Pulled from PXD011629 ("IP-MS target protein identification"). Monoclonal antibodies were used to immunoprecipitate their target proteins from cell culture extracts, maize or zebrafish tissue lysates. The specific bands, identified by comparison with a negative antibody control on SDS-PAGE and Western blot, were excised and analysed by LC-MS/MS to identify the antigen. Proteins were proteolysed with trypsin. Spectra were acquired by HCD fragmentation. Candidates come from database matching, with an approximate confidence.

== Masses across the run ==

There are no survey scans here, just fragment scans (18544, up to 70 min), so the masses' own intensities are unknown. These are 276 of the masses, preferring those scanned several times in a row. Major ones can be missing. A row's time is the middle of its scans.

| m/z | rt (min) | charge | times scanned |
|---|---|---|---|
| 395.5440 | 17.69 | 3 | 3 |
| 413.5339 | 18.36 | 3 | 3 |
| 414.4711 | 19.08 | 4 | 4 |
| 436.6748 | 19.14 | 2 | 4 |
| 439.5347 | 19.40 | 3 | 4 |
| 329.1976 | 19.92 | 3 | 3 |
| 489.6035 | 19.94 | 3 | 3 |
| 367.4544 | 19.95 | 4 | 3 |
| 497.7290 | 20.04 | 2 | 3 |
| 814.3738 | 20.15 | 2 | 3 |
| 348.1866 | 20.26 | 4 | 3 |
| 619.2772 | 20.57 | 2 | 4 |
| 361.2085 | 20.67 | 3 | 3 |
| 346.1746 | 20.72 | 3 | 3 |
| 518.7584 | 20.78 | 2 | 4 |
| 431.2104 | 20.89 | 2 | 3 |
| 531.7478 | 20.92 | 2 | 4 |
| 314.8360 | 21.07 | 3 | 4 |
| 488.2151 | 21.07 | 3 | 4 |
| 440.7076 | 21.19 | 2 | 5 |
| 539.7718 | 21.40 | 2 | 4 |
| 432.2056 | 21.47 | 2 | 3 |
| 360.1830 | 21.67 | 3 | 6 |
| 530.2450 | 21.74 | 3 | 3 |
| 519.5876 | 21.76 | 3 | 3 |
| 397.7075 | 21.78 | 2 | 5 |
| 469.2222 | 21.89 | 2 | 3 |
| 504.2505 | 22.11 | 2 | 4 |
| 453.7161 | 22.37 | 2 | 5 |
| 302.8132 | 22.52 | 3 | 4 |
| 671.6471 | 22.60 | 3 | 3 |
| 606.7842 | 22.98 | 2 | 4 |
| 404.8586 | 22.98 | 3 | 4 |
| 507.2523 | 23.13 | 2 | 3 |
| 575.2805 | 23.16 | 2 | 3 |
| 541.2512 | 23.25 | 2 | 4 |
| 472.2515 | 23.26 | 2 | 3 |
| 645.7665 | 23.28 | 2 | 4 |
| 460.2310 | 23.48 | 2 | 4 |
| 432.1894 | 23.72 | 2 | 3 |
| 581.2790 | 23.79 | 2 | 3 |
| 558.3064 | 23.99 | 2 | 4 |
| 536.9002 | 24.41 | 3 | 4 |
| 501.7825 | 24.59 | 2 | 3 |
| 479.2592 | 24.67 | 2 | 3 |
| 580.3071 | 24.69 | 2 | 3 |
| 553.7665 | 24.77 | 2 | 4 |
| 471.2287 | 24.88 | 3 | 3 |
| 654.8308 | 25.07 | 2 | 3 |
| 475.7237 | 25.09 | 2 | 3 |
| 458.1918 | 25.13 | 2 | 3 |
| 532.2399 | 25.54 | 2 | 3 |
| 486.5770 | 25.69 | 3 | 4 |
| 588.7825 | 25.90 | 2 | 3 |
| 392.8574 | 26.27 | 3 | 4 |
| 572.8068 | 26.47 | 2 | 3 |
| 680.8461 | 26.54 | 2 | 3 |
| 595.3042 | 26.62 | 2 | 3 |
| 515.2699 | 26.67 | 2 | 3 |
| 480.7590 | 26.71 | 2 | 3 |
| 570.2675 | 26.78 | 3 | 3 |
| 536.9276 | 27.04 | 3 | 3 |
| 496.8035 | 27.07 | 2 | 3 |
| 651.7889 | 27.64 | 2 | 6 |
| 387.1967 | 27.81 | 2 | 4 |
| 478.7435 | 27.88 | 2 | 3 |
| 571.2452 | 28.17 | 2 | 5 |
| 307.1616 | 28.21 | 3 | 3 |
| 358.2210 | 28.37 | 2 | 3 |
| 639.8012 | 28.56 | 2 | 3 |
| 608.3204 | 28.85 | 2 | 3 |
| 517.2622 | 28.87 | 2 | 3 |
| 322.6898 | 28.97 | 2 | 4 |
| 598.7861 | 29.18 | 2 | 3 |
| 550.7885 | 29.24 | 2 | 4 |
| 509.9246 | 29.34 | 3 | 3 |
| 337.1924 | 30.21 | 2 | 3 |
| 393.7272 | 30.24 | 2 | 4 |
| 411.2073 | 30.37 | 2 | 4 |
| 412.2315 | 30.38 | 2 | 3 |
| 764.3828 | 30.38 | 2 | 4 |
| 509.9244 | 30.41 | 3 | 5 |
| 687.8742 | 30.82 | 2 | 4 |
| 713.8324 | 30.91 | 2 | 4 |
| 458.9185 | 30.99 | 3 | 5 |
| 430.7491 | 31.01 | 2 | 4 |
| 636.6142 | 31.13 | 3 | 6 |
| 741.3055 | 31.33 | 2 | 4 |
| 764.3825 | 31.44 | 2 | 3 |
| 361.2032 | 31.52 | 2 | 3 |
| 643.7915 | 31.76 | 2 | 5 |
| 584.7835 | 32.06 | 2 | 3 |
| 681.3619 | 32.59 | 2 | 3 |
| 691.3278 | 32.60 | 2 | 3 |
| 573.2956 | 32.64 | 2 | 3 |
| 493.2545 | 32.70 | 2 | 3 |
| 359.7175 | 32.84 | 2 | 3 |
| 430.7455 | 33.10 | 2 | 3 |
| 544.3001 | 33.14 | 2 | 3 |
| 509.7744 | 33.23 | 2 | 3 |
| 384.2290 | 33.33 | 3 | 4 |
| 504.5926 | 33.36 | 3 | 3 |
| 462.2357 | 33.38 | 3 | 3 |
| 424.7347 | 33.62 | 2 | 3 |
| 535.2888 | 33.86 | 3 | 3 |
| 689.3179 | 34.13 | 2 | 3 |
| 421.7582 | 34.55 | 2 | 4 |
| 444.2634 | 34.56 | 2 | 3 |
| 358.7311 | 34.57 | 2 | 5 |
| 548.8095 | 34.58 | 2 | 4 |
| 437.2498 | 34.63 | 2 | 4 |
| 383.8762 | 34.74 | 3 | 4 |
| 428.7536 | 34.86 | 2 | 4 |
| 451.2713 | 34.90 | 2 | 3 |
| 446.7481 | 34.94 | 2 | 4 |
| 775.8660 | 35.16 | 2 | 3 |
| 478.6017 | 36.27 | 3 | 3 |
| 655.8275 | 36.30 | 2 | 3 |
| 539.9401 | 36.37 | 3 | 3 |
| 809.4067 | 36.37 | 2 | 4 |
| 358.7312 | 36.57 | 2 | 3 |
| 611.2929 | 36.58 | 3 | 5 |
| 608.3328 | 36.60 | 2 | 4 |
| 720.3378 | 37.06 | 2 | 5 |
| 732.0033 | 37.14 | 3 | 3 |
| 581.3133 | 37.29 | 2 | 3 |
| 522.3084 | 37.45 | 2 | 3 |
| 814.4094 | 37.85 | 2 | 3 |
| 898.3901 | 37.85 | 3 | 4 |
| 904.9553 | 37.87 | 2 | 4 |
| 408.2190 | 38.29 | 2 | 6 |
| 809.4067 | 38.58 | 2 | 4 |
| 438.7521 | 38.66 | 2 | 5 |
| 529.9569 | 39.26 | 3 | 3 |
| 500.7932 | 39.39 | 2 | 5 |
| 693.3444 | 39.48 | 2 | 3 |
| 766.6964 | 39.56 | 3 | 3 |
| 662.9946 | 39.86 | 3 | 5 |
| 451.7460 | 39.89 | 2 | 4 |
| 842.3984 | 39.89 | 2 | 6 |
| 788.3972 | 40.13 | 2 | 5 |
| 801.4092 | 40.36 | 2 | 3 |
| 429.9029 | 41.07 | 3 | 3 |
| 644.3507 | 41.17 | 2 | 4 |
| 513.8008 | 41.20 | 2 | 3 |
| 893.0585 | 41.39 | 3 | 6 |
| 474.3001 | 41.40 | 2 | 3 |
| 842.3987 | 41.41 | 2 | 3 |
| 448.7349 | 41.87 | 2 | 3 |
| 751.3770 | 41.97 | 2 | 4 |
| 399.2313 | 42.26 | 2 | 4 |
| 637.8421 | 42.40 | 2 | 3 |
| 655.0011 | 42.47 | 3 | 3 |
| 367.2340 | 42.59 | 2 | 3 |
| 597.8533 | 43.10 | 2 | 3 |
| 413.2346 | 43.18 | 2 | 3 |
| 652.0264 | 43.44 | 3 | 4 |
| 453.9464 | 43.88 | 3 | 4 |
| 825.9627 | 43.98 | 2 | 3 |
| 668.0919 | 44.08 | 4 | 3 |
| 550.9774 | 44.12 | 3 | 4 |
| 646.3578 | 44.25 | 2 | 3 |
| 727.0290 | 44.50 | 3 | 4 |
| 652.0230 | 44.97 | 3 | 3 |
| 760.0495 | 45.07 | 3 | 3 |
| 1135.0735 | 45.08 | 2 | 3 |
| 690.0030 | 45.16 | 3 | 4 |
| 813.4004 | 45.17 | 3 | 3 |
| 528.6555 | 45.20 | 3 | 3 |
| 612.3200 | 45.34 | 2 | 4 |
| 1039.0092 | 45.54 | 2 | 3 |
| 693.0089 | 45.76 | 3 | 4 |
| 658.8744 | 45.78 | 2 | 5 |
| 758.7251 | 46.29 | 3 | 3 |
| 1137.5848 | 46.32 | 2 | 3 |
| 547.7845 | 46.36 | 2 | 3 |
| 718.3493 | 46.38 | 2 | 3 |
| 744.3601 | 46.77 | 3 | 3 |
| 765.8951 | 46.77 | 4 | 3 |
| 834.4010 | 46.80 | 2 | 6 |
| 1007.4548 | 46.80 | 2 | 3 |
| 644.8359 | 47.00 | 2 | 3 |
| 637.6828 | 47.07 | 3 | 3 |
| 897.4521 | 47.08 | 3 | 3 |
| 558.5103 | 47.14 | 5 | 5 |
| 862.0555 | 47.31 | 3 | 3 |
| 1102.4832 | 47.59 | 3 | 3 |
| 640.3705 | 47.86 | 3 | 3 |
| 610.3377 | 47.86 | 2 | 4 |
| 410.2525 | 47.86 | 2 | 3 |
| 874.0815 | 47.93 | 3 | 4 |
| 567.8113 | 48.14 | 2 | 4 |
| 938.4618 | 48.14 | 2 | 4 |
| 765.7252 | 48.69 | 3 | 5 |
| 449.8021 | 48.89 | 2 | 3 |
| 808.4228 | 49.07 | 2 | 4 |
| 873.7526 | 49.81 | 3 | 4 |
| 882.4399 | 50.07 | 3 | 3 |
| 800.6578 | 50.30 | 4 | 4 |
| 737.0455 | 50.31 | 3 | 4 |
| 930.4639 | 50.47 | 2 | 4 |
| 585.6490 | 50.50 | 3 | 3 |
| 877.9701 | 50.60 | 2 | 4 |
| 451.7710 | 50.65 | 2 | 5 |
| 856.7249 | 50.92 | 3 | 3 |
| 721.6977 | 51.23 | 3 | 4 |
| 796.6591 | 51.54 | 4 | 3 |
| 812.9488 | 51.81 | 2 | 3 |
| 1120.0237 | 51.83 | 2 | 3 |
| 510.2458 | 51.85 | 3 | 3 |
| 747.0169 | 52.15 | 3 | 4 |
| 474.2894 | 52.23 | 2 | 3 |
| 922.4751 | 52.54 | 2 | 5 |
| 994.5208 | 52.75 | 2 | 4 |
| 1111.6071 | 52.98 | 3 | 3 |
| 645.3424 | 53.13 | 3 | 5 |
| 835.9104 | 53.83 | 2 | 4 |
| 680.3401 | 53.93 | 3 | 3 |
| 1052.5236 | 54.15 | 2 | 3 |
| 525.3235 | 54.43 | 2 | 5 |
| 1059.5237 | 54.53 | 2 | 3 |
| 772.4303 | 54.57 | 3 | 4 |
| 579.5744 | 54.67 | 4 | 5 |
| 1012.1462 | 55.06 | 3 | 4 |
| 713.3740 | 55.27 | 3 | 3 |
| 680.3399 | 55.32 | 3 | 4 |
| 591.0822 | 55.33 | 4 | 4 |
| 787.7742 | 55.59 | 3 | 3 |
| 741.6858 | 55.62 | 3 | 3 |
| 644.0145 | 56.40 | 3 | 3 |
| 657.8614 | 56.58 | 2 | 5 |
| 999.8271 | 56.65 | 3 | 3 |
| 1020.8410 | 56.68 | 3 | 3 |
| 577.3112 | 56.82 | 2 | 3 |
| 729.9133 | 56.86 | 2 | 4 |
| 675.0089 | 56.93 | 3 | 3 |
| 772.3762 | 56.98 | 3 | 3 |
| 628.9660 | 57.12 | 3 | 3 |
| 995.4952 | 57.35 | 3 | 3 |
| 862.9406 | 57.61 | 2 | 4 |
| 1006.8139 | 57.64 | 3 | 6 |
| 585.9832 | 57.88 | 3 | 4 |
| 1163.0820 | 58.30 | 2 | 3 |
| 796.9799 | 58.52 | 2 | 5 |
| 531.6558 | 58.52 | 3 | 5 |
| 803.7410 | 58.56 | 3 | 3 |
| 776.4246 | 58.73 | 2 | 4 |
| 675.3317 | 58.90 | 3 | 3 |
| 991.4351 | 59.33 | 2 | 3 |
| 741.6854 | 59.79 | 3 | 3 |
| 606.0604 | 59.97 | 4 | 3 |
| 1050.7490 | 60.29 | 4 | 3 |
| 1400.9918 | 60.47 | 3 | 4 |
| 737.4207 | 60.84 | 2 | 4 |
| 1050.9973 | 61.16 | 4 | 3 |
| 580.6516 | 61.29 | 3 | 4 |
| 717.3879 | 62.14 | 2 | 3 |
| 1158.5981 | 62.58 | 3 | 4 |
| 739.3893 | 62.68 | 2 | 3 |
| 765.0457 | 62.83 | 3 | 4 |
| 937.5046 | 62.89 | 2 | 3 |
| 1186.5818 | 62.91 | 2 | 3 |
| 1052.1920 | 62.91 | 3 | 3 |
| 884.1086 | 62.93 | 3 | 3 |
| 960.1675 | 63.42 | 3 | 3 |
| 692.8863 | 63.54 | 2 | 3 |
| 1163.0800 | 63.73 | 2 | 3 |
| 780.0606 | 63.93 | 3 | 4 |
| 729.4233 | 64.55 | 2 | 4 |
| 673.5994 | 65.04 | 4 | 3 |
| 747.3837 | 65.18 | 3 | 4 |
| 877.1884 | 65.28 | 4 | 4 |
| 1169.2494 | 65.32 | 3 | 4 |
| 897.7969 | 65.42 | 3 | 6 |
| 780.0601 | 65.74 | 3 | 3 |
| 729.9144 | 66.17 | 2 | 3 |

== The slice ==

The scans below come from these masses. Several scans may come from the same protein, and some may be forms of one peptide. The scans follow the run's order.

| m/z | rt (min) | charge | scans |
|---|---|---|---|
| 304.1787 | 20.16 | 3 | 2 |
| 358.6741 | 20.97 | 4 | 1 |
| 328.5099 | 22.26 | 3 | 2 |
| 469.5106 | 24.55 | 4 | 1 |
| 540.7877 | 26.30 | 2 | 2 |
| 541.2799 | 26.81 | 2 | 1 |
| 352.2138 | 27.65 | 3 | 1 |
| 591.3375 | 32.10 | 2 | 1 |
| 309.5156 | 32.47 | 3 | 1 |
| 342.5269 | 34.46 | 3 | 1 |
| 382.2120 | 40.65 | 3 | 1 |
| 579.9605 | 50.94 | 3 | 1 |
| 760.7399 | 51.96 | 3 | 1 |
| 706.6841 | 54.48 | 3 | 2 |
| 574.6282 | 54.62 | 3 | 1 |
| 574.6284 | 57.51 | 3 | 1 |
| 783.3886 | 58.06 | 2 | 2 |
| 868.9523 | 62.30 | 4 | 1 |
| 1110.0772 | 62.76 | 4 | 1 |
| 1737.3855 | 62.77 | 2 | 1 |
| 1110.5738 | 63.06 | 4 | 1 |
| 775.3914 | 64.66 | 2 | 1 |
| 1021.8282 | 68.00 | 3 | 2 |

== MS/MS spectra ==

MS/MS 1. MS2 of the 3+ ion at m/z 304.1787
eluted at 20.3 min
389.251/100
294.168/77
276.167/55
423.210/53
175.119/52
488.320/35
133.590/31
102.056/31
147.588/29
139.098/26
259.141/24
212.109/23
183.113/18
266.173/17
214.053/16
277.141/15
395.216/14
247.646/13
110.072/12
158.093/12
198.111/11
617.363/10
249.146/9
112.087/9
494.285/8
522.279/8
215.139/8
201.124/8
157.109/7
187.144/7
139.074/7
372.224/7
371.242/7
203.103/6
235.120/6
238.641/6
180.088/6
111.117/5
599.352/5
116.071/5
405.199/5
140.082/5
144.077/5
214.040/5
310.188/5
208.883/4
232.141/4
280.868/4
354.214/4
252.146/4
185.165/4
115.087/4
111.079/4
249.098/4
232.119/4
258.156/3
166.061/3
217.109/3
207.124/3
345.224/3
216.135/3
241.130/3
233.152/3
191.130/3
Proposed peptide: RHEVLTR
How sure: 99%
Next best: none
Protein: Rab-like protein 3 (RABL3, Q5HYI8, Homo sapiens)
Fragment assignments:
mz,ion
102.06,imm(E)
110.07,imm(H)
112.09,imm(R-NH3)
139.07,b2-NH3^2
147.59,b2^2
157.11,y1-H2O
158.09,y1-NH3
175.12,y1
187.14,int LT-CO
203.10,b3-H2O^2
212.11,b3^2
215.14,int LT
252.15,y6^3
258.16,y2-H2O
259.14,y2-NH3
266.17,a2
276.17,y2
277.14,b2-NH3
294.17,b2
371.24,y3-H2O
372.22,y3-NH3
389.25,y3
395.22,a3
405.20,b3-H2O
423.21,b3
488.32,y4
494.29,a4
522.28,b4
599.35,y5-H2O
617.36,y5

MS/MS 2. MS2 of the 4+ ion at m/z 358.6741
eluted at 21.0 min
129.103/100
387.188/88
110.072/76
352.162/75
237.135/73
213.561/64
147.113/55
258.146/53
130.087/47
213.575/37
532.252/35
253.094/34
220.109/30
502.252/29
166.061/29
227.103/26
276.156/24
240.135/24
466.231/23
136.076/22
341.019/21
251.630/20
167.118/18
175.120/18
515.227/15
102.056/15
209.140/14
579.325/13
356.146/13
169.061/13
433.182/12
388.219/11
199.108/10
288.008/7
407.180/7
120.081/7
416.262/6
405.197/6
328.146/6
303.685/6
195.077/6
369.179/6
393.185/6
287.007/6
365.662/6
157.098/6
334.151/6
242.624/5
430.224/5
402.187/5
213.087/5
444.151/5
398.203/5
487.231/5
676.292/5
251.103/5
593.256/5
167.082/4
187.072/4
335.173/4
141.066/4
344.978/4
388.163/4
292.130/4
Proposed peptide: VHDYKEGTPEEK
How sure: 99%
Next best: none
Protein: Rab-like protein 3 (RABL3, Q5HYI8, Homo sapiens)
Fragment assignments:
mz,ion
102.06,imm(E)
110.07,imm(H)
129.10,y1-H2O
130.09,y1-NH3
136.08,imm(Y)
147.11,y1
169.06,int EG-H2O
187.07,int EG
199.11,int TP
209.14,a2
227.10,int PE
237.14,b2
242.62,y4-H2O^2
251.63,y4^2
253.09,int HD
258.15,y2-H2O
276.16,y2
334.15,b3-H2O
352.16,b3
356.15,int PEE
387.19,y3-H2O
405.20,y3
487.23,a4
502.25,y4
515.23,b4
532.25,y9-NH3^2

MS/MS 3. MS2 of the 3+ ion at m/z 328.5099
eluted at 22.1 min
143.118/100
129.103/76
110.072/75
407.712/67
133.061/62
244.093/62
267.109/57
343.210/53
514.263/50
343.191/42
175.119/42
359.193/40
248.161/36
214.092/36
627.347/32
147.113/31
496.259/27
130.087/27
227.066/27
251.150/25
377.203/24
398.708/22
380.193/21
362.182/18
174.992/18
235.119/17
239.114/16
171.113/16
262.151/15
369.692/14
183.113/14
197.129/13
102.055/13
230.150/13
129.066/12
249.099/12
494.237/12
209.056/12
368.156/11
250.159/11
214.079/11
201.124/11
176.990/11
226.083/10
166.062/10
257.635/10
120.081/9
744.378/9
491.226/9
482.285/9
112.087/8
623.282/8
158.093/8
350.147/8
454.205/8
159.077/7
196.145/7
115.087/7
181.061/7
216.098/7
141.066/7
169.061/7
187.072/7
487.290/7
Proposed peptide: LDQIHETK
How sure: 95%
Next best: none
Protein: Rab-like protein 3 (RABL3, Q5HYI8, Homo sapiens)
Fragment assignments:
mz,ion
102.06,imm(E)
110.07,imm(H)
129.10,y1-H2O
130.09,y1-NH3
147.11,y1
201.12,a2
230.15,y2-H2O
248.16,y2
257.64,y4^2
350.15,int HET-H2O
359.19,y3-H2O
362.18,int IHE-H2O
368.16,int HET
369.69,y6-NH3^2
377.20,y3
380.19,int IHE
494.24,int DQIH
514.26,y4
627.35,y5

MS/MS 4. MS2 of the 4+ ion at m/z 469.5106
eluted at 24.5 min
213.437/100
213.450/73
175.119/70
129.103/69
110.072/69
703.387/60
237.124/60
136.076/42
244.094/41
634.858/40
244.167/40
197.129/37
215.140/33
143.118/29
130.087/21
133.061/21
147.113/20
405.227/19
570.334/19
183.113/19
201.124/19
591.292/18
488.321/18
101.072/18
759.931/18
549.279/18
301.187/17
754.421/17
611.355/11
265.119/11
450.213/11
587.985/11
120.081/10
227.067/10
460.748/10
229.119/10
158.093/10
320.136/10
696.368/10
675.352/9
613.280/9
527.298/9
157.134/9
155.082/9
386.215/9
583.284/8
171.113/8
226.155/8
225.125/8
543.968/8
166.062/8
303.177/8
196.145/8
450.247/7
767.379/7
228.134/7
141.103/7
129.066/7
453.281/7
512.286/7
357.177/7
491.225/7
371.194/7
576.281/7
Proposed peptide: LDQIHETKRHEVLTR
How sure: 99%
Next best: none
Protein: Rab-like protein 3 (RABL3, Q5HYI8, Homo sapiens)
Fragment assignments:
mz,ion
101.07,imm(Q)
110.07,imm(H)
158.09,y1-NH3
175.12,y1
201.12,a2
229.12,b2
357.18,b3
488.32,y4
570.33,y9^2
587.99,y14^3
634.86,y10^2
703.39,y11^2
754.42,y6
759.93,y12^2

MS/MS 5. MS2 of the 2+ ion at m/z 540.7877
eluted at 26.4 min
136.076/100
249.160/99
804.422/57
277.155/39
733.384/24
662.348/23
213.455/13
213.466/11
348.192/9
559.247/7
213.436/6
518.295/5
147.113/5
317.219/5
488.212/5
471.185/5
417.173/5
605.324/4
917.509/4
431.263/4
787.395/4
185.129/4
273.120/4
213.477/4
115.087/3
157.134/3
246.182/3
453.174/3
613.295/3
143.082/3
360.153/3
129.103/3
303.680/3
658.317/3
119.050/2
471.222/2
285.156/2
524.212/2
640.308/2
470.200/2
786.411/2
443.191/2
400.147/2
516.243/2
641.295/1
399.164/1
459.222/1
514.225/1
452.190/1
Proposed peptide: YLAAGSSNAVK
How sure: 99%
Next best: none
Protein: Rab-like protein 3 (RABL3, Q5HYI8, Homo sapiens)
Fragment assignments:
mz,ion
115.09,int AA-CO
129.10,y1-H2O
136.08,imm(Y)
143.08,int AA
147.11,y1
157.13,int LA-CO
185.13,int LA
246.18,y2
249.16,a2
273.12,int SNA
277.16,b2
285.16,int NAV
317.22,y3
348.19,b3
360.15,int SSNA
431.26,y4
518.30,y5
605.32,y6
662.35,y7
733.38,y8
786.41,y9-H2O
787.40,y9-NH3
804.42,y9
917.51,y10

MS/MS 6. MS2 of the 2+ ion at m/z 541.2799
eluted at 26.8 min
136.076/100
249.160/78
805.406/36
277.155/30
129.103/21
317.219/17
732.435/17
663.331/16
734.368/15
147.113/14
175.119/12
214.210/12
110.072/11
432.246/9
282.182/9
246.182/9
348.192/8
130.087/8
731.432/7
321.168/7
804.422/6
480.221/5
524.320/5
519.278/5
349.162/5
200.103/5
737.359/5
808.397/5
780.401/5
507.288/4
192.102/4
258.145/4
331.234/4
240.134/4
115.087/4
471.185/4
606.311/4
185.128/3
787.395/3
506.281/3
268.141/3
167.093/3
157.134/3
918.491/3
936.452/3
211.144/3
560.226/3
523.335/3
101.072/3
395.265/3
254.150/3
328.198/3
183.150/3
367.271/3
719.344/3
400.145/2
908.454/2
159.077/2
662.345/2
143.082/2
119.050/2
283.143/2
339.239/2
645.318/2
Compared with scan 5, the neutral mass is about 0.98 Da heavier. The peaks in common include that scan's b2, b3, y1, y2 and y3. Shifted by that mass: scan 5's y4 to 432.25, y5 to 519.28, y6 to 606.31, y7 to 663.33, y8 to 734.37.
Proposed peptide: YLAAGSSN[+0.9840]AVK
How sure: 99%
Next best: none
Protein: Rab-like protein 3 (RABL3, Q5HYI8, Homo sapiens)
Fragment assignments:
mz,ion
115.09,int AA-CO
129.10,y1-H2O
130.09,y1-NH3
136.08,imm(Y)
143.08,int AA
147.11,y1
157.13,int LA-CO
185.13,int LA
200.10,int AAG
246.18,y2
249.16,a2
277.16,b2
317.22,y3
348.19,b3
432.25,y4
519.28,y5
606.31,y6
645.32,y7-H2O
663.33,y7
734.37,y8
787.40,y9-H2O
805.41,y9
918.49,y10

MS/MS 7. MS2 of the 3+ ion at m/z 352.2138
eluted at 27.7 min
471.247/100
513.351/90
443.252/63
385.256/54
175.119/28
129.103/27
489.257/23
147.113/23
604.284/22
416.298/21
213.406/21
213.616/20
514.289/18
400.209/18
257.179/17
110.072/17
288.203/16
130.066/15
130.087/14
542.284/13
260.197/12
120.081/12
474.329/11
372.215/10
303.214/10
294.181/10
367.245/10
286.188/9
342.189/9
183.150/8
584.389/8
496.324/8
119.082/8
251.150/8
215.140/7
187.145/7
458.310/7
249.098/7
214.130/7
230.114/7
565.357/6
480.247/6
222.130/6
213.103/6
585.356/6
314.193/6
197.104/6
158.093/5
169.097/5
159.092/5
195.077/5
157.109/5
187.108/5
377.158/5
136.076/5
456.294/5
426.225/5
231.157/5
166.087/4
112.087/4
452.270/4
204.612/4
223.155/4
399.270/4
Proposed peptide: RGWAAPIRK
How sure: 99%
Next best: none
Protein: Haloacid dehalogenase-like hydrolase domain-containing 5 (HDHD5, Q9BXW7, Homo sapiens)
Fragment assignments:
mz,ion
112.09,imm(R-NH3)
129.10,y1-H2O
130.09,y1-NH3
147.11,y1
159.09,imm(W)
197.10,b2-NH3
214.13,b2
257.18,y4^2
286.19,y2-NH3
303.21,y2
367.25,int PIR
372.22,a3
399.27,y3-NH3
400.21,b3
416.30,y3
443.25,a4
471.25,b4
496.32,y4-NH3
513.35,y4
514.29,a5
542.28,b5
584.39,y5

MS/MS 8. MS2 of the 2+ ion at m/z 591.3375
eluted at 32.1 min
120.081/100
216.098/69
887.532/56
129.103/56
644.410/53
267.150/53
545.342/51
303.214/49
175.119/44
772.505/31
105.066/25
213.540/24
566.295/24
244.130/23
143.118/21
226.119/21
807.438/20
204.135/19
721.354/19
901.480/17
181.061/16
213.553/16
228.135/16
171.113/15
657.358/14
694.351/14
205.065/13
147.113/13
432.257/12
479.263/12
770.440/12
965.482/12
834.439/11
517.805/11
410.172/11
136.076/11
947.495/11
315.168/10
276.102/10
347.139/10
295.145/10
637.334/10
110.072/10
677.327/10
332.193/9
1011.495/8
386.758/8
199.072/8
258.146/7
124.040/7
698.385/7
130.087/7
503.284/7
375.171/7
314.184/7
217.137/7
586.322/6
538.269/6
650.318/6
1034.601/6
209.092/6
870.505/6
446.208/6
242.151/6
Proposed peptide: FFDKVIEKR
How sure: 99%
Next best: none
Protein: Rab-like protein 3 (RABL3, Q5HYI8, Homo sapiens)
Fragment assignments:
mz,ion
120.08,imm(F)
175.12,y1
244.13,int DK
258.15,int EK
267.15,a2
295.15,b2
303.21,y2
386.76,y6^2
410.17,b3
432.26,y3
517.81,y8^2
538.27,b4
545.34,y4
637.33,b5
644.41,y5
772.51,y6
870.51,y7-NH3
887.53,y7
1034.60,y8
Probably mixed in: SQMLAM[+15.9949]NIEK (2+), giving y1 147.11, b2 216.10, b3 347.14, y4 503.28, y5 650.32, y6 721.35, y7 834.44, y8 965.48

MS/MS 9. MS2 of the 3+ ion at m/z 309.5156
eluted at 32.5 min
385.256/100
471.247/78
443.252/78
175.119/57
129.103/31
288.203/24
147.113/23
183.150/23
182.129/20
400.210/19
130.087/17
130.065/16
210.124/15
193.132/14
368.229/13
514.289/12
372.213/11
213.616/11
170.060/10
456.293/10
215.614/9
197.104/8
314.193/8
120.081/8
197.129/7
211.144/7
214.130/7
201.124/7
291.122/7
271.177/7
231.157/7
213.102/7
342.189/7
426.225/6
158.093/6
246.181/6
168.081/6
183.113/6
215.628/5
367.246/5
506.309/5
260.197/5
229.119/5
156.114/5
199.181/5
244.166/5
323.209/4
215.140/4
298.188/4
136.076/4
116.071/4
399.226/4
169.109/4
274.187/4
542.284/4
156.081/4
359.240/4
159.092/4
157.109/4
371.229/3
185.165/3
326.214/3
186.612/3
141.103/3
Relative to scan 7, this peptide measures about 128.09 Da lighter. Recurring here: scan 7's b2, b3, b4 and b5. Moved by the same mass, divided by the ion's charge: that scan's y2 to 175.12 (y1 here), y3 to 288.20 (y2 here), y4 to 385.26 (y3 here), y4^2 to 193.13 (y3^2 here), y5 to 456.29 (y4 here).
Proposed peptide: RGWAAPIR
How sure: 99%
Next best: none
Protein: Haloacid dehalogenase-like hydrolase domain-containing 5 (HDHD5, Q9BXW7, Homo sapiens)
Fragment assignments:
mz,ion
157.11,y1-H2O
158.09,y1-NH3
159.09,imm(W)
175.12,y1
183.15,int PI-CO
193.13,y3^2
197.10,b2-NH3
211.14,int PI
214.13,b2
271.18,y2-NH3
288.20,y2
367.25,y3-H2O
368.23,y3-NH3
372.21,a3
385.26,y3
400.21,b3
443.25,a4
456.29,y4
471.25,b4
514.29,a5
542.28,b5

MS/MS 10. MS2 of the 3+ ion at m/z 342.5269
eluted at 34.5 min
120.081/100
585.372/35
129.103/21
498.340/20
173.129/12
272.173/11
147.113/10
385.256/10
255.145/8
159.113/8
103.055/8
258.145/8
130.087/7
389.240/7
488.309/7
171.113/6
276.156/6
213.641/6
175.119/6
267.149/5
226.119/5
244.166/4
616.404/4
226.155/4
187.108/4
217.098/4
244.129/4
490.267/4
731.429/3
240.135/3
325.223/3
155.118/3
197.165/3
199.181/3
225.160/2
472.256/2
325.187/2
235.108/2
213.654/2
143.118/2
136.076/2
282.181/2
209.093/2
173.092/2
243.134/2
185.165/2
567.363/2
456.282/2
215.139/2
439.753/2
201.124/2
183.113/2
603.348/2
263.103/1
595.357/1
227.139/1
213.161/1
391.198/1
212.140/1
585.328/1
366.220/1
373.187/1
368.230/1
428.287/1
Compared with scan 8, this peptide measures about 156.10 Da lighter. Shifted by that mass: that scan's y2 to 147.11 (y1 here), y3 to 276.16 (y2 here), y4 to 389.24 (y3 here), y5 to 488.31 (y4 here), y6 to 616.40 (y5 here).
Proposed peptide: FFDKVIEK
How sure: 99%
Next best: none
Protein: Rab-like protein 3 (RABL3, Q5HYI8, Homo sapiens)
Fragment assignments:
mz,ion
120.08,imm(F)
129.10,y1-H2O
130.09,y1-NH3
147.11,y1
258.15,y2-H2O
267.15,a2
276.16,y2
366.22,y6^2
389.24,y3
391.20,int FDK
439.75,y7^2
456.28,int DKVI
488.31,y4
490.27,int FDKV
616.40,y5
731.43,y6

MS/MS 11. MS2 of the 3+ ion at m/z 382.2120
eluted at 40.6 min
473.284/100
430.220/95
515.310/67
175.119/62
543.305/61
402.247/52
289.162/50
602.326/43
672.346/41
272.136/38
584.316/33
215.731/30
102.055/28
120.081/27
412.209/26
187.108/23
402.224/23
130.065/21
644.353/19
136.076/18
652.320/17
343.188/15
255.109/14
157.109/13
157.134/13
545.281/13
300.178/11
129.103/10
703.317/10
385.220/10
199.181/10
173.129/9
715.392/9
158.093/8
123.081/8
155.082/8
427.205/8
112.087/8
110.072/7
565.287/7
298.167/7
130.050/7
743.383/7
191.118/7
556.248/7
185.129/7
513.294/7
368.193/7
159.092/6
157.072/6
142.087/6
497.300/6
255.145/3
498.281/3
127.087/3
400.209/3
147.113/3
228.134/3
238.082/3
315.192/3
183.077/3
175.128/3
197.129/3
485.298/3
Proposed peptide: RWSLEALNR
How sure: 99%
Next best: none
Protein: Rab-like protein 3 (RABL3, Q5HYI8, Homo sapiens)
Fragment assignments:
mz,ion
102.06,imm(E)
112.09,imm(R-NH3)
157.11,y1-H2O
157.13,int AL-CO
158.09,y1-NH3
159.09,imm(W)
175.12,y1
185.13,int AL
228.13,int LN
272.14,y2-NH3
289.16,y2
315.19,a2
343.19,b2
385.22,y3-NH3
402.22,a3
402.25,y3
412.21,b3-H2O
430.22,b3
473.28,y4
515.31,a4
543.31,b4
584.32,y5-H2O
602.33,y5
644.35,a5
672.35,b5
715.39,a6
743.38,b6

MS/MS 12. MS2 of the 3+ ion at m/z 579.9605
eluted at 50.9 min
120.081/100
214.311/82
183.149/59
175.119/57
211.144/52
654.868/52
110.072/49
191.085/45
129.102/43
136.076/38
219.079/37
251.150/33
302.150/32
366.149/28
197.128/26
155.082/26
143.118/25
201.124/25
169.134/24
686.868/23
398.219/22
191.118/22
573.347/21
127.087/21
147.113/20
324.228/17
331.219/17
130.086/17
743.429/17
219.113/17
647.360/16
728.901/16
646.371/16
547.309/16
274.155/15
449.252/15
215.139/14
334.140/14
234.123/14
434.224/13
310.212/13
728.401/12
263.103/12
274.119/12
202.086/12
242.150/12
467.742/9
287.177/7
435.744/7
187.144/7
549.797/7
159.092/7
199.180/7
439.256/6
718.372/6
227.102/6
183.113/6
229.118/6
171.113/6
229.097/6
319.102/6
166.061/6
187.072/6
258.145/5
Proposed peptide: M[+15.9949]AFPLLDM[+15.9949]VDLERR
How sure: 90%
Next best: none
Protein: Haloacid dehalogenase-like hydrolase domain-containing 5 (HDHD5, Q9BXW7, Homo sapiens)
Fragment assignments:
mz,ion
120.08,imm(F)
155.08,b2-CH4SO
175.12,y1
191.09,a2
219.08,b2
287.18,y4^2
302.15,b3-CH4SO
324.23,int PLL
331.22,y2
366.15,b3
435.74,y7-CH4SO^2
439.26,int PLLD
467.74,y7^2
573.35,y4
654.87,y11-CH4SO^2
686.87,y11^2

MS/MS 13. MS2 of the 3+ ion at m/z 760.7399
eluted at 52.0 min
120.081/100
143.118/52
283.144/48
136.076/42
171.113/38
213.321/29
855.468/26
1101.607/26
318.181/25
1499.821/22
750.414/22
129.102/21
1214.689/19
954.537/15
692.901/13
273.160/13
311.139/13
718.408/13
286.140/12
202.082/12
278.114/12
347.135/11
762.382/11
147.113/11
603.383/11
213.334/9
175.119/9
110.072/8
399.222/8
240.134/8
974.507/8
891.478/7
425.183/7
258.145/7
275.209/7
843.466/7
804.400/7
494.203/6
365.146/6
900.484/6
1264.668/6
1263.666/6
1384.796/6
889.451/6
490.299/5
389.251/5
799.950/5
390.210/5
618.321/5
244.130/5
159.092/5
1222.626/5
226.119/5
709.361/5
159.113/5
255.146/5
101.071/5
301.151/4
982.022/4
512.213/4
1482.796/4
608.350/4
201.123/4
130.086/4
Proposed peptide: AVFYNSVN[+0.9840]GIIFVHDLTNKK
How sure: 99%
Next best: none
Protein: Rab-like protein 3 (RABL3, Q5HYI8, Homo sapiens)
Fragment assignments:
mz,ion
110.07,imm(H)
120.08,imm(F)
129.10,y1-H2O
130.09,y1-NH3
136.08,imm(Y)
143.12,a2
147.11,y1
171.11,b2
202.08,int NS
275.21,y2
278.11,int YN
283.14,int FY-CO
286.14,int N[+0.9840]GI
301.15,int NSV
311.14,int FY
318.18,b3
347.14,int YNS-H2O
365.15,int YNS
389.25,y3
399.22,int N[+0.9840]GII
425.18,int FYN
490.30,y4
512.21,int FYNS
603.38,y5
692.90,y12^2
718.41,y6
750.41,y13^2
799.95,y14^2
843.47,y15^2
855.47,y7
891.48,y16-H2O^2
900.48,y16^2
954.54,y8
982.02,y17^2
1101.61,y9
1214.69,y10
1384.80,y12
1482.80,y13-NH3
1499.82,y13

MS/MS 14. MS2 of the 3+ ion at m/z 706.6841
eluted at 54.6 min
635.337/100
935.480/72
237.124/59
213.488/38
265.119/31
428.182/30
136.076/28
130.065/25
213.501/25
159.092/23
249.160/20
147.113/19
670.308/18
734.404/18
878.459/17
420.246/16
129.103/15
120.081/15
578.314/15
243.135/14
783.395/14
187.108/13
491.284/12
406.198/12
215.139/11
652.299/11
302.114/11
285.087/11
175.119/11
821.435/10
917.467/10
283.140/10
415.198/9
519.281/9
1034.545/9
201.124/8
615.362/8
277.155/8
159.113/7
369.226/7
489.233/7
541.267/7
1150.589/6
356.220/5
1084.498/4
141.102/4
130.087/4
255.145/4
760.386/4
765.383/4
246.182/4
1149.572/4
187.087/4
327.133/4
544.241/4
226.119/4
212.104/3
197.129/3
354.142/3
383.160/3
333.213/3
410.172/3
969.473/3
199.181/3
Proposed peptide: TYYIELWDVGGSVGSASSVK
How sure: 99%
Next best: none
Protein: Rab-like protein 3 (RABL3, Q5HYI8, Homo sapiens)
Fragment assignments:
mz,ion
129.10,y1-H2O
130.09,y1-NH3
136.08,imm(Y)
147.11,y1
159.09,imm(W)
159.11,int SV-CO
187.11,int SV
215.14,int IE-CO
237.12,a2
243.14,int IE
246.18,y2
249.16,int YI-CO
265.12,b2
277.16,int YI
302.11,int WD
327.13,int YY
333.21,y3
356.22,int IEL
406.20,int YIE
410.17,b3-H2O
415.20,int LWD
420.25,y4
428.18,b3
491.28,y5
519.28,int YIEL
541.27,b4
544.24,int ELWD
578.31,y6
635.34,y7
652.30,b5-H2O
670.31,b5
734.40,y8
765.38,b6-H2O
783.40,b6
821.44,y9
878.46,y10
917.47,y11-H2O
935.48,y11
969.47,b7
1034.55,y12
1084.50,b8
1149.57,y13

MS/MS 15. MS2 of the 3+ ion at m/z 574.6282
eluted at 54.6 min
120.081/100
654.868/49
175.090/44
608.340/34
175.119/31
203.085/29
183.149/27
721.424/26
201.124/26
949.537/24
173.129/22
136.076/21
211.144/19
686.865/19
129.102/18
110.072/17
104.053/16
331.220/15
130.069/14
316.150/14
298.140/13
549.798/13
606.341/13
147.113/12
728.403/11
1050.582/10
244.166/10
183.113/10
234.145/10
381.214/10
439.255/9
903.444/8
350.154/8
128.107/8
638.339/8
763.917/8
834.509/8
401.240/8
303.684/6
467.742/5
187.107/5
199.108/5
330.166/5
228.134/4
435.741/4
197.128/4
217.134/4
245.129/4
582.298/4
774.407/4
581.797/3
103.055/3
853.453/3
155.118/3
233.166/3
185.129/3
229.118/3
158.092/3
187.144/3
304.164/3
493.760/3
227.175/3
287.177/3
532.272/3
Against scan 12, the neutral mass is about 16.00 Da lighter. Shared peaks include that scan's y1, y2, y4^2, y7^2 and y11^2. Shifted by that mass: that scan's b2 to 203.09, b3 to 350.15.
Proposed peptide: MAFPLLDM[+15.9949]VDLERR
How sure: 99%
Next best: none
Protein: Haloacid dehalogenase-like hydrolase domain-containing 5 (HDHD5, Q9BXW7, Homo sapiens)
Fragment assignments:
mz,ion
104.05,imm(M)
120.08,imm(F)
158.09,y1-NH3
175.09,a2
175.12,y1
203.09,b2
287.18,y4^2
331.22,y2
350.15,b3
435.74,y7-CH4SO^2
439.26,int PLLD
467.74,y7^2
549.80,y9-CH4SO^2
581.80,y9^2
582.30,y9^2 13C
606.34,y10-CH4SO^2
638.34,y10^2
654.87,y11-CH4SO^2
686.87,y11^2

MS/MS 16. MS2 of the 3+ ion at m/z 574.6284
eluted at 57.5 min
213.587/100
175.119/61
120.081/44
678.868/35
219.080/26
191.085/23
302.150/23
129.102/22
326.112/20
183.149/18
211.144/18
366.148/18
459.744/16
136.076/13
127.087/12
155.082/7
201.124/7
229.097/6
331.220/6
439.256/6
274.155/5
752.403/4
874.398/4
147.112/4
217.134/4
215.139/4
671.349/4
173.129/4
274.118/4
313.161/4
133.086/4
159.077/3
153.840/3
Compared with scan 12, the neutral mass is about 16.00 Da lighter. Recurring here: scan 12's b2, b3, y1 and y2. Moved by the same mass, divided by the ion's charge: scan 12's y7^2 to 459.74, y11^2 to 678.87.
Proposed peptide: M[+15.9949]AFPLLDMVDLERR
How sure: 90%
Next best: none
Protein: Haloacid dehalogenase-like hydrolase domain-containing 5 (HDHD5, Q9BXW7, Homo sapiens)
Fragment assignments:
mz,ion
120.08,imm(F)
155.08,b2-CH4SO
175.12,y1
183.15,int PL-CO
191.09,a2
211.14,int PL
219.08,b2
302.15,b3-CH4SO
331.22,y2
366.15,b3
439.26,int PLLD
459.74,y7^2
678.87,y11^2
752.40,y12^2

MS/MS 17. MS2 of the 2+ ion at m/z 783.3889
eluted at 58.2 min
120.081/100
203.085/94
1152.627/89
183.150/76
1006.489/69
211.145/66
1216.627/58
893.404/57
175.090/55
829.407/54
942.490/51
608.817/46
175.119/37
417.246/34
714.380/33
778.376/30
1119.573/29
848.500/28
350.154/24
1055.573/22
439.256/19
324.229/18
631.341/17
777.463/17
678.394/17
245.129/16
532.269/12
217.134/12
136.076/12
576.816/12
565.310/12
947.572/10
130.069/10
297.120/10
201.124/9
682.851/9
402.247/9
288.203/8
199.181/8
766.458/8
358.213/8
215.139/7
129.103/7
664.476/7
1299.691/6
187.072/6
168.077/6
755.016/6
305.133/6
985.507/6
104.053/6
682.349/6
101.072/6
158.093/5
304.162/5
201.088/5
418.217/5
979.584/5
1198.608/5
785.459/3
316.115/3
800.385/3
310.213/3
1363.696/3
Compared with scan 15, this peptide measures about 156.10 Da lighter. Recurring here: scan 15's b2, b3 and y1. Moved by the same mass, divided by the ion's charge: that scan's y11^2 to 608.82 (y10^2 here).
Proposed peptide: MAFPLLDM[+15.9949]VDLER
How sure: 99%
Next best: none
Protein: Haloacid dehalogenase-like hydrolase domain-containing 5 (HDHD5, Q9BXW7, Homo sapiens)
Fragment assignments:
mz,ion
104.05,imm(M)
120.08,imm(F)
158.09,y1-NH3
175.09,a2
175.12,y1
183.15,int PL-CO
203.09,b2
211.15,int PL
217.13,int FP-CO
245.13,int FP
304.16,y2
324.23,int PLL
350.15,b3
358.21,int FPL
417.25,y3
439.26,int PLLD
532.27,y4
576.82,y10-CH4SO^2
608.82,y10^2
631.34,y5
682.35,y11^2
682.85,y11^2 13C
714.38,y6-CH4SO
778.38,y6
829.41,y7-CH4SO
893.40,y7
942.49,y8-CH4SO
1006.49,y8
1055.57,y9-CH4SO
1119.57,y9
1152.63,y10-CH4SO
1198.61,y10-H2O
1216.63,y10
1299.69,y11-CH4SO
1363.70,y11

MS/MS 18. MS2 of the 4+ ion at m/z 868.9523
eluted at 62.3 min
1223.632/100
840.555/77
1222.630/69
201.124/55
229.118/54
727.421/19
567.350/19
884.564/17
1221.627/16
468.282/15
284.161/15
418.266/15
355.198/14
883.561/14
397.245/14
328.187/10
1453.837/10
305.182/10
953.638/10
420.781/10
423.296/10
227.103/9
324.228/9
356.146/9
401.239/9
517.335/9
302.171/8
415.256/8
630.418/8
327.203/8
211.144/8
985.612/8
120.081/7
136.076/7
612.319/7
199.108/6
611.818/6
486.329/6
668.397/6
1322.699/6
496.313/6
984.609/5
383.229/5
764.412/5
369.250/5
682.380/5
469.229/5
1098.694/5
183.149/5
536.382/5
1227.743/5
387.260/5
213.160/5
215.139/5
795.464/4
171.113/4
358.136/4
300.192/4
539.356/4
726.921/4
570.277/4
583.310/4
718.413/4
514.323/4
Proposed peptide: DLVPTGVLVTNGDYDQEQFADNQIPLLVIGTK
How sure: 90%
Next best: none
Protein: Rab-like protein 3 (RABL3, Q5HYI8, Homo sapiens)
Fragment assignments:
mz,ion
120.08,imm(F)
136.08,imm(Y)
201.12,a2
229.12,b2
300.19,a3
305.18,y3
324.23,int IPL
328.19,b3
355.20,int VPTG
358.14,int DNQ
369.25,int GVLV
401.24,y4-NH3
418.27,y4
420.78,y8^2
423.30,int PLLV
468.28,int PTGVL
517.34,y5
536.38,int PLLVI
567.35,int PTGVLV
583.31,b6
630.42,y6
682.38,b7
795.46,b8
840.56,y8
953.64,y9
Probably mixed in: LTSLVPFVDAFQLER (2+), giving b2 215.14, b3 302.17, b4 415.26, b5 514.32, y10 1221.63

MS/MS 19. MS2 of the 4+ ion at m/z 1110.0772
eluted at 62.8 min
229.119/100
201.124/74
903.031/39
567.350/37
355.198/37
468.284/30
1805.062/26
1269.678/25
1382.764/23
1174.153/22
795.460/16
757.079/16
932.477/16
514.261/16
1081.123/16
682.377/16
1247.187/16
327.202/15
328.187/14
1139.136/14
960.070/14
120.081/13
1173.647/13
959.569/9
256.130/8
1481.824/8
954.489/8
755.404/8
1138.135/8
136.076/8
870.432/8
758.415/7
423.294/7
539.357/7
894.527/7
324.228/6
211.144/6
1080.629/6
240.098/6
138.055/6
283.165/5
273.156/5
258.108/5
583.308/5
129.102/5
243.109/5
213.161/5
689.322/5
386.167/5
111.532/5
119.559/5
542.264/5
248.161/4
Compared with scan 18, this peptide measures about 964.50 Da heavier. Recurring here: that scan's b2, b3, b6, b7 and b8. Shifted by that mass, divided by the ion's charge: that scan's y3 to 1269.68 (y11 here), y4 to 1382.76 (y12 here), y5 to 1481.82 (y13 here), y8 to 1805.06 (y16 here), y8^2 to 903.03 (y16^2 here).
Proposed peptide: DLVPTGVLVTNGDYDQEQFADNQIPLLVIGTKLDQIHETK
How sure: 90%
Next best: none
Protein: Rab-like protein 3 (RABL3, Q5HYI8, Homo sapiens)
Fragment assignments:
mz,ion
120.08,imm(F)
129.10,y1-H2O
136.08,imm(Y)
201.12,a2
211.14,int IP
213.16,int LV
229.12,b2
240.10,int QE-H2O
243.11,int NQ
248.16,y2
256.13,int PTG
258.11,int QE
324.23,int IPL
328.19,b3
355.20,int VPTG
386.17,int QEQ
423.29,int PLLV
468.28,int PTGVL
514.26,y4
567.35,int PTGVLV
583.31,b6
682.38,b7
755.40,y6
795.46,b8
870.43,y7
894.53,b9
903.03,y16^2
959.57,y17^2
960.07,y17^2 13C
1080.63,y19^2
1138.14,y20^2
1173.65,y21^2
1174.15,y21^2 13C
1247.19,y22^2
1269.68,y11
1382.76,y12
1481.82,y13
1805.06,y16

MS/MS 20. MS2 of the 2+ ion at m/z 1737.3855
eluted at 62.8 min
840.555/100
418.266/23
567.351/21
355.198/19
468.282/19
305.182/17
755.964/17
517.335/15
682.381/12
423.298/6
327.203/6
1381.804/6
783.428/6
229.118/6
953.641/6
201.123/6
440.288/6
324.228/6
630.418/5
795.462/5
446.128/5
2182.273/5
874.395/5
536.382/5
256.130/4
Against scan 18, the neutral mass is about 0.98 Da heavier. Shared peaks include that scan's b7, b8, y3, y4, y5, y6, y8 and y9.
Proposed peptide: DLVPTGVLVTN[+0.9840]GDYDQEQFADNQIPLLVIGTK
How sure: 80%
Next best: anything else, 20%
Protein: Rab-like protein 3 (RABL3, Q5HYI8, Homo sapiens), if the peptide is right
Fragment assignments:
mz,ion
201.12,a2
229.12,b2
256.13,int PTG
305.18,y3
324.23,int IPL
355.20,int VPTG
418.27,y4
423.30,int PLLV
468.28,int PTGVL
517.34,y5
536.38,int PLLVI
567.35,int PTGVLV
630.42,y6
682.38,b7
795.46,b8
840.56,y8
953.64,y9
1381.80,y13

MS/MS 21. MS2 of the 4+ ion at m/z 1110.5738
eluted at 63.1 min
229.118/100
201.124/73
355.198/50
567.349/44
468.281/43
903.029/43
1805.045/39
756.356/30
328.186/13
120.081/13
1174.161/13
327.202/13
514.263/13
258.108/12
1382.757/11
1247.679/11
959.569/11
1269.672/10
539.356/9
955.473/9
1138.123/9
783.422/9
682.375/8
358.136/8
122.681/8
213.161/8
Proposed peptide: DLVPTGVLVTNGDYDQEQFADN[+0.9840]QIPLLVIGTKLDQIHETK as its M+1 isotope
How sure: 45%
Next best: DLVPTGVLVTN[+0.9840]GDYDQEQFADNQIPLLVIGTKLDQIHETK as its M+1 isotope, 30%; DLVPTGVLVTNGDYDQEQFADNQ[+0.9840]IPLLVIGTKLDQIHETK as its M+1 isotope, 5%; anything else, 20%
Protein: Rab-like protein 3 (RABL3, Q5HYI8, Homo sapiens)
Fragment assignments for the first candidate:
mz,ion
120.08,imm(F)
201.12,a2
213.16,int LV
229.12,b2
258.11,int QE
328.19,b3
355.20,int VPTG
468.28,int PTGVL
514.26,y4
567.35,int PTGVLV
682.38,b7
903.03,y16^2
959.57,y17^2
1174.16,y21^2
1247.68,y22^2
1269.67,y11
1382.76,y12
1805.05,y16

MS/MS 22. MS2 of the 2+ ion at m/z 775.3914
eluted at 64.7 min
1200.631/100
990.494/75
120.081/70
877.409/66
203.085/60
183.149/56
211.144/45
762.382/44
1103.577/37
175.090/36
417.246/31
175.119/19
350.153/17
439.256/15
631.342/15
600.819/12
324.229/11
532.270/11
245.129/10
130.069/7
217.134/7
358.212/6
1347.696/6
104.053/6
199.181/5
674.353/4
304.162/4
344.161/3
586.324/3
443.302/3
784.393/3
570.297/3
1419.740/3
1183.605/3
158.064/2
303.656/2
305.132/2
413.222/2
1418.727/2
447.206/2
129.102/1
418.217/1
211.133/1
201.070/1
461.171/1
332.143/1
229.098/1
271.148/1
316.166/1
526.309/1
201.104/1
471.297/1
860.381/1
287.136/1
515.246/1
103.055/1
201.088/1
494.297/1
Relative to scan 17, this peptide measures about 16.00 Da lighter. The peaks in common include scan 17's b2, b3, y1, y2, y3, y4 and y5. Shifted by that mass: that scan's y6 to 762.38, y7 to 877.41, y8 to 990.49, y9 to 1103.58, y10 to 1200.63.
Proposed peptide: MAFPLLDMVDLER
How sure: 99%
Next best: none
Protein: Haloacid dehalogenase-like hydrolase domain-containing 5 (HDHD5, Q9BXW7, Homo sapiens)
Fragment assignments:
mz,ion
104.05,imm(M)
120.08,imm(F)
175.09,a2
175.12,y1
183.15,int PL-CO
203.09,b2
211.14,int PL
217.13,int FP-CO
245.13,int FP
287.14,y2-NH3
304.16,y2
316.17,int AFP
324.23,int PLL
332.14,b3-H2O
350.15,b3
358.21,int FPL
417.25,y3
439.26,int PLLD
447.21,b4
461.17,int DMVD
471.30,int FPLL
515.25,y4-NH3
532.27,y4
570.30,int PLLDM
600.82,y10^2
631.34,y5
674.35,y11^2
762.38,y6
860.38,y7-NH3
877.41,y7
990.49,y8
1103.58,y9
1183.61,y10-NH3
1200.63,y10
1347.70,y11
1418.73,y12

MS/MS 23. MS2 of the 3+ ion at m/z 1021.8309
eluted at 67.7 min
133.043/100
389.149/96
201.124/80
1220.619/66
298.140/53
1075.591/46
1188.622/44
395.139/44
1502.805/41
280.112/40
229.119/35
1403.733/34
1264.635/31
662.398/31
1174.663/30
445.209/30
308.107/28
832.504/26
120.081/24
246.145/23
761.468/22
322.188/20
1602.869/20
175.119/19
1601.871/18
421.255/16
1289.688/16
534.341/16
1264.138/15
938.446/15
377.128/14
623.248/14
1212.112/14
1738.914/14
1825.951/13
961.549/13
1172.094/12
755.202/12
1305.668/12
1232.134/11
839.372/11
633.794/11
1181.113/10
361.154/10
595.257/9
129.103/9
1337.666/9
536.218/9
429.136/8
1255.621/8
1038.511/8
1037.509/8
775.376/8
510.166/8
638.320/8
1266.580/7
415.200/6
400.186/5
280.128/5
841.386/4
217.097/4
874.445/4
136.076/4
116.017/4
Proposed peptide: DLC[+57.0215]FSPGLM[+15.9949]EASHVVNDVNEAVQLVFR as its M+1 isotope
How sure: 98%
Next best: none
Protein: Haloacid dehalogenase-like hydrolase domain-containing 5 (HDHD5, Q9BXW7, Homo sapiens)
Fragment assignments:
mz,ion
120.08,imm(F)
133.04,imm(C(cam))
175.12,y1
201.12,a2
229.12,b2
280.11,int C[+57.0215]F-CO
308.11,int C[+57.0215]F
322.19,y2
361.15,a3
377.13,int C[+57.0215]FS-H2O
389.15,b3
395.14,int C[+57.0215]FS
415.20,int PGLM[+15.9949]
421.26,y3
534.34,y4
536.22,b4
595.26,a5
623.25,b5
662.40,y5
761.47,y6
832.50,y7
961.55,y8
1075.59,y9
1172.09,y21^2
1174.66,y10
1188.62,y22-CH4SO^2
1212.11,y22-NH3^2
1220.62,y22^2
1232.13,y23-CH4SO^2
1255.62,y23-NH3^2
1264.14,y23^2
1264.64,y23^2 13C
1289.69,y11
1305.67,y24-CH4SO^2
1337.67,y24^2
1403.73,y12
1502.81,y13
1601.87,y14
1602.87,y14 13C
1738.91,y15
1825.95,y16

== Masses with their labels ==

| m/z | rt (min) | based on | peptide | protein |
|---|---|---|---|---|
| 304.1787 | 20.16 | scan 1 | RHEVLTR | RABL3 |
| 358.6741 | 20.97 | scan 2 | VHDYKEGTPEEK | RABL3 |
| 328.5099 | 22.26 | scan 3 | LDQIHETK | RABL3 |
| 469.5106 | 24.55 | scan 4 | LDQIHETKRHEVLTR | RABL3 |
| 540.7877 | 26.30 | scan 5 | YLAAGSSNAVK | RABL3 |
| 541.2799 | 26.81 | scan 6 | YLAAGSSN[+0.9840]AVK | RABL3 |
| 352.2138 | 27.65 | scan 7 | RGWAAPIRK | HDHD5 |
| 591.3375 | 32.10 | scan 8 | FFDKVIEKR | RABL3 |
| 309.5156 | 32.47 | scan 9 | RGWAAPIR | HDHD5 |
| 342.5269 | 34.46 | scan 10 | FFDKVIEK | RABL3 |
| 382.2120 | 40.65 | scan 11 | RWSLEALNR | RABL3 |
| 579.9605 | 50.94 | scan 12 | M[+15.9949]AFPLLDM[+15.9949]VDLERR | HDHD5 |
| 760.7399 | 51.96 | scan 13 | AVFYNSVN[+0.9840]GIIFVHDLTNKK | RABL3 |
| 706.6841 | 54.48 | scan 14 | TYYIELWDVGGSVGSASSVK | RABL3 |
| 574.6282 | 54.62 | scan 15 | MAFPLLDM[+15.9949]VDLERR | HDHD5 |
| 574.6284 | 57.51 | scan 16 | M[+15.9949]AFPLLDMVDLERR | HDHD5 |
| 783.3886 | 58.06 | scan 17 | MAFPLLDM[+15.9949]VDLER | HDHD5 |
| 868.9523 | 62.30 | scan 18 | DLVPTGVLVTNGDYDQEQFADNQIPLLVIGTK | RABL3 |
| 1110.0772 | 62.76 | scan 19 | DLVPTGVLVTNGDYDQEQFADNQIPLLVIGTKLDQIHETK | RABL3 |
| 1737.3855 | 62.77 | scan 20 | DLVPTGVLVTN[+0.9840]GDYDQEQFADNQIPLLVIGTK (uncertain) | RABL3, if the peptide is right |
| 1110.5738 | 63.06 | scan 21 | DLVPTGVLVTNGDYDQEQFADN[+0.9840]QIPLLVIGTKLDQIHETK as its M+1 isotope (uncertain) | RABL3 |
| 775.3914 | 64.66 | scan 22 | MAFPLLDMVDLER | HDHD5 |
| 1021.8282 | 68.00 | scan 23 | DLC[+57.0215]FSPGLM[+15.9949]EASHVVNDVNEAVQLVFR as its M+1 isotope | HDHD5 |

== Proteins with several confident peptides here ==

- Scans 1, 2, 3, 4, 5, 6, 8, 10, 11, 13, 14, 18, 19 and 21: 12 peptides of Rab-like protein 3 (RABL3, Q5HYI8, Homo sapiens). These scans cover residues 47-78, 82-101, 108-163, 185-195 and 199-207 of its 236 residues. Scan 20 may belong here too.
- Scans 7, 9, 12, 15, 16, 17, 22 and 23: 5 peptides of Haloacid dehalogenase-like hydrolase domain-containing 5 (HDHD5, Q9BXW7, Homo sapiens). These scans cover residues 162-175, 299-307 and 390-416 of its 423 residues.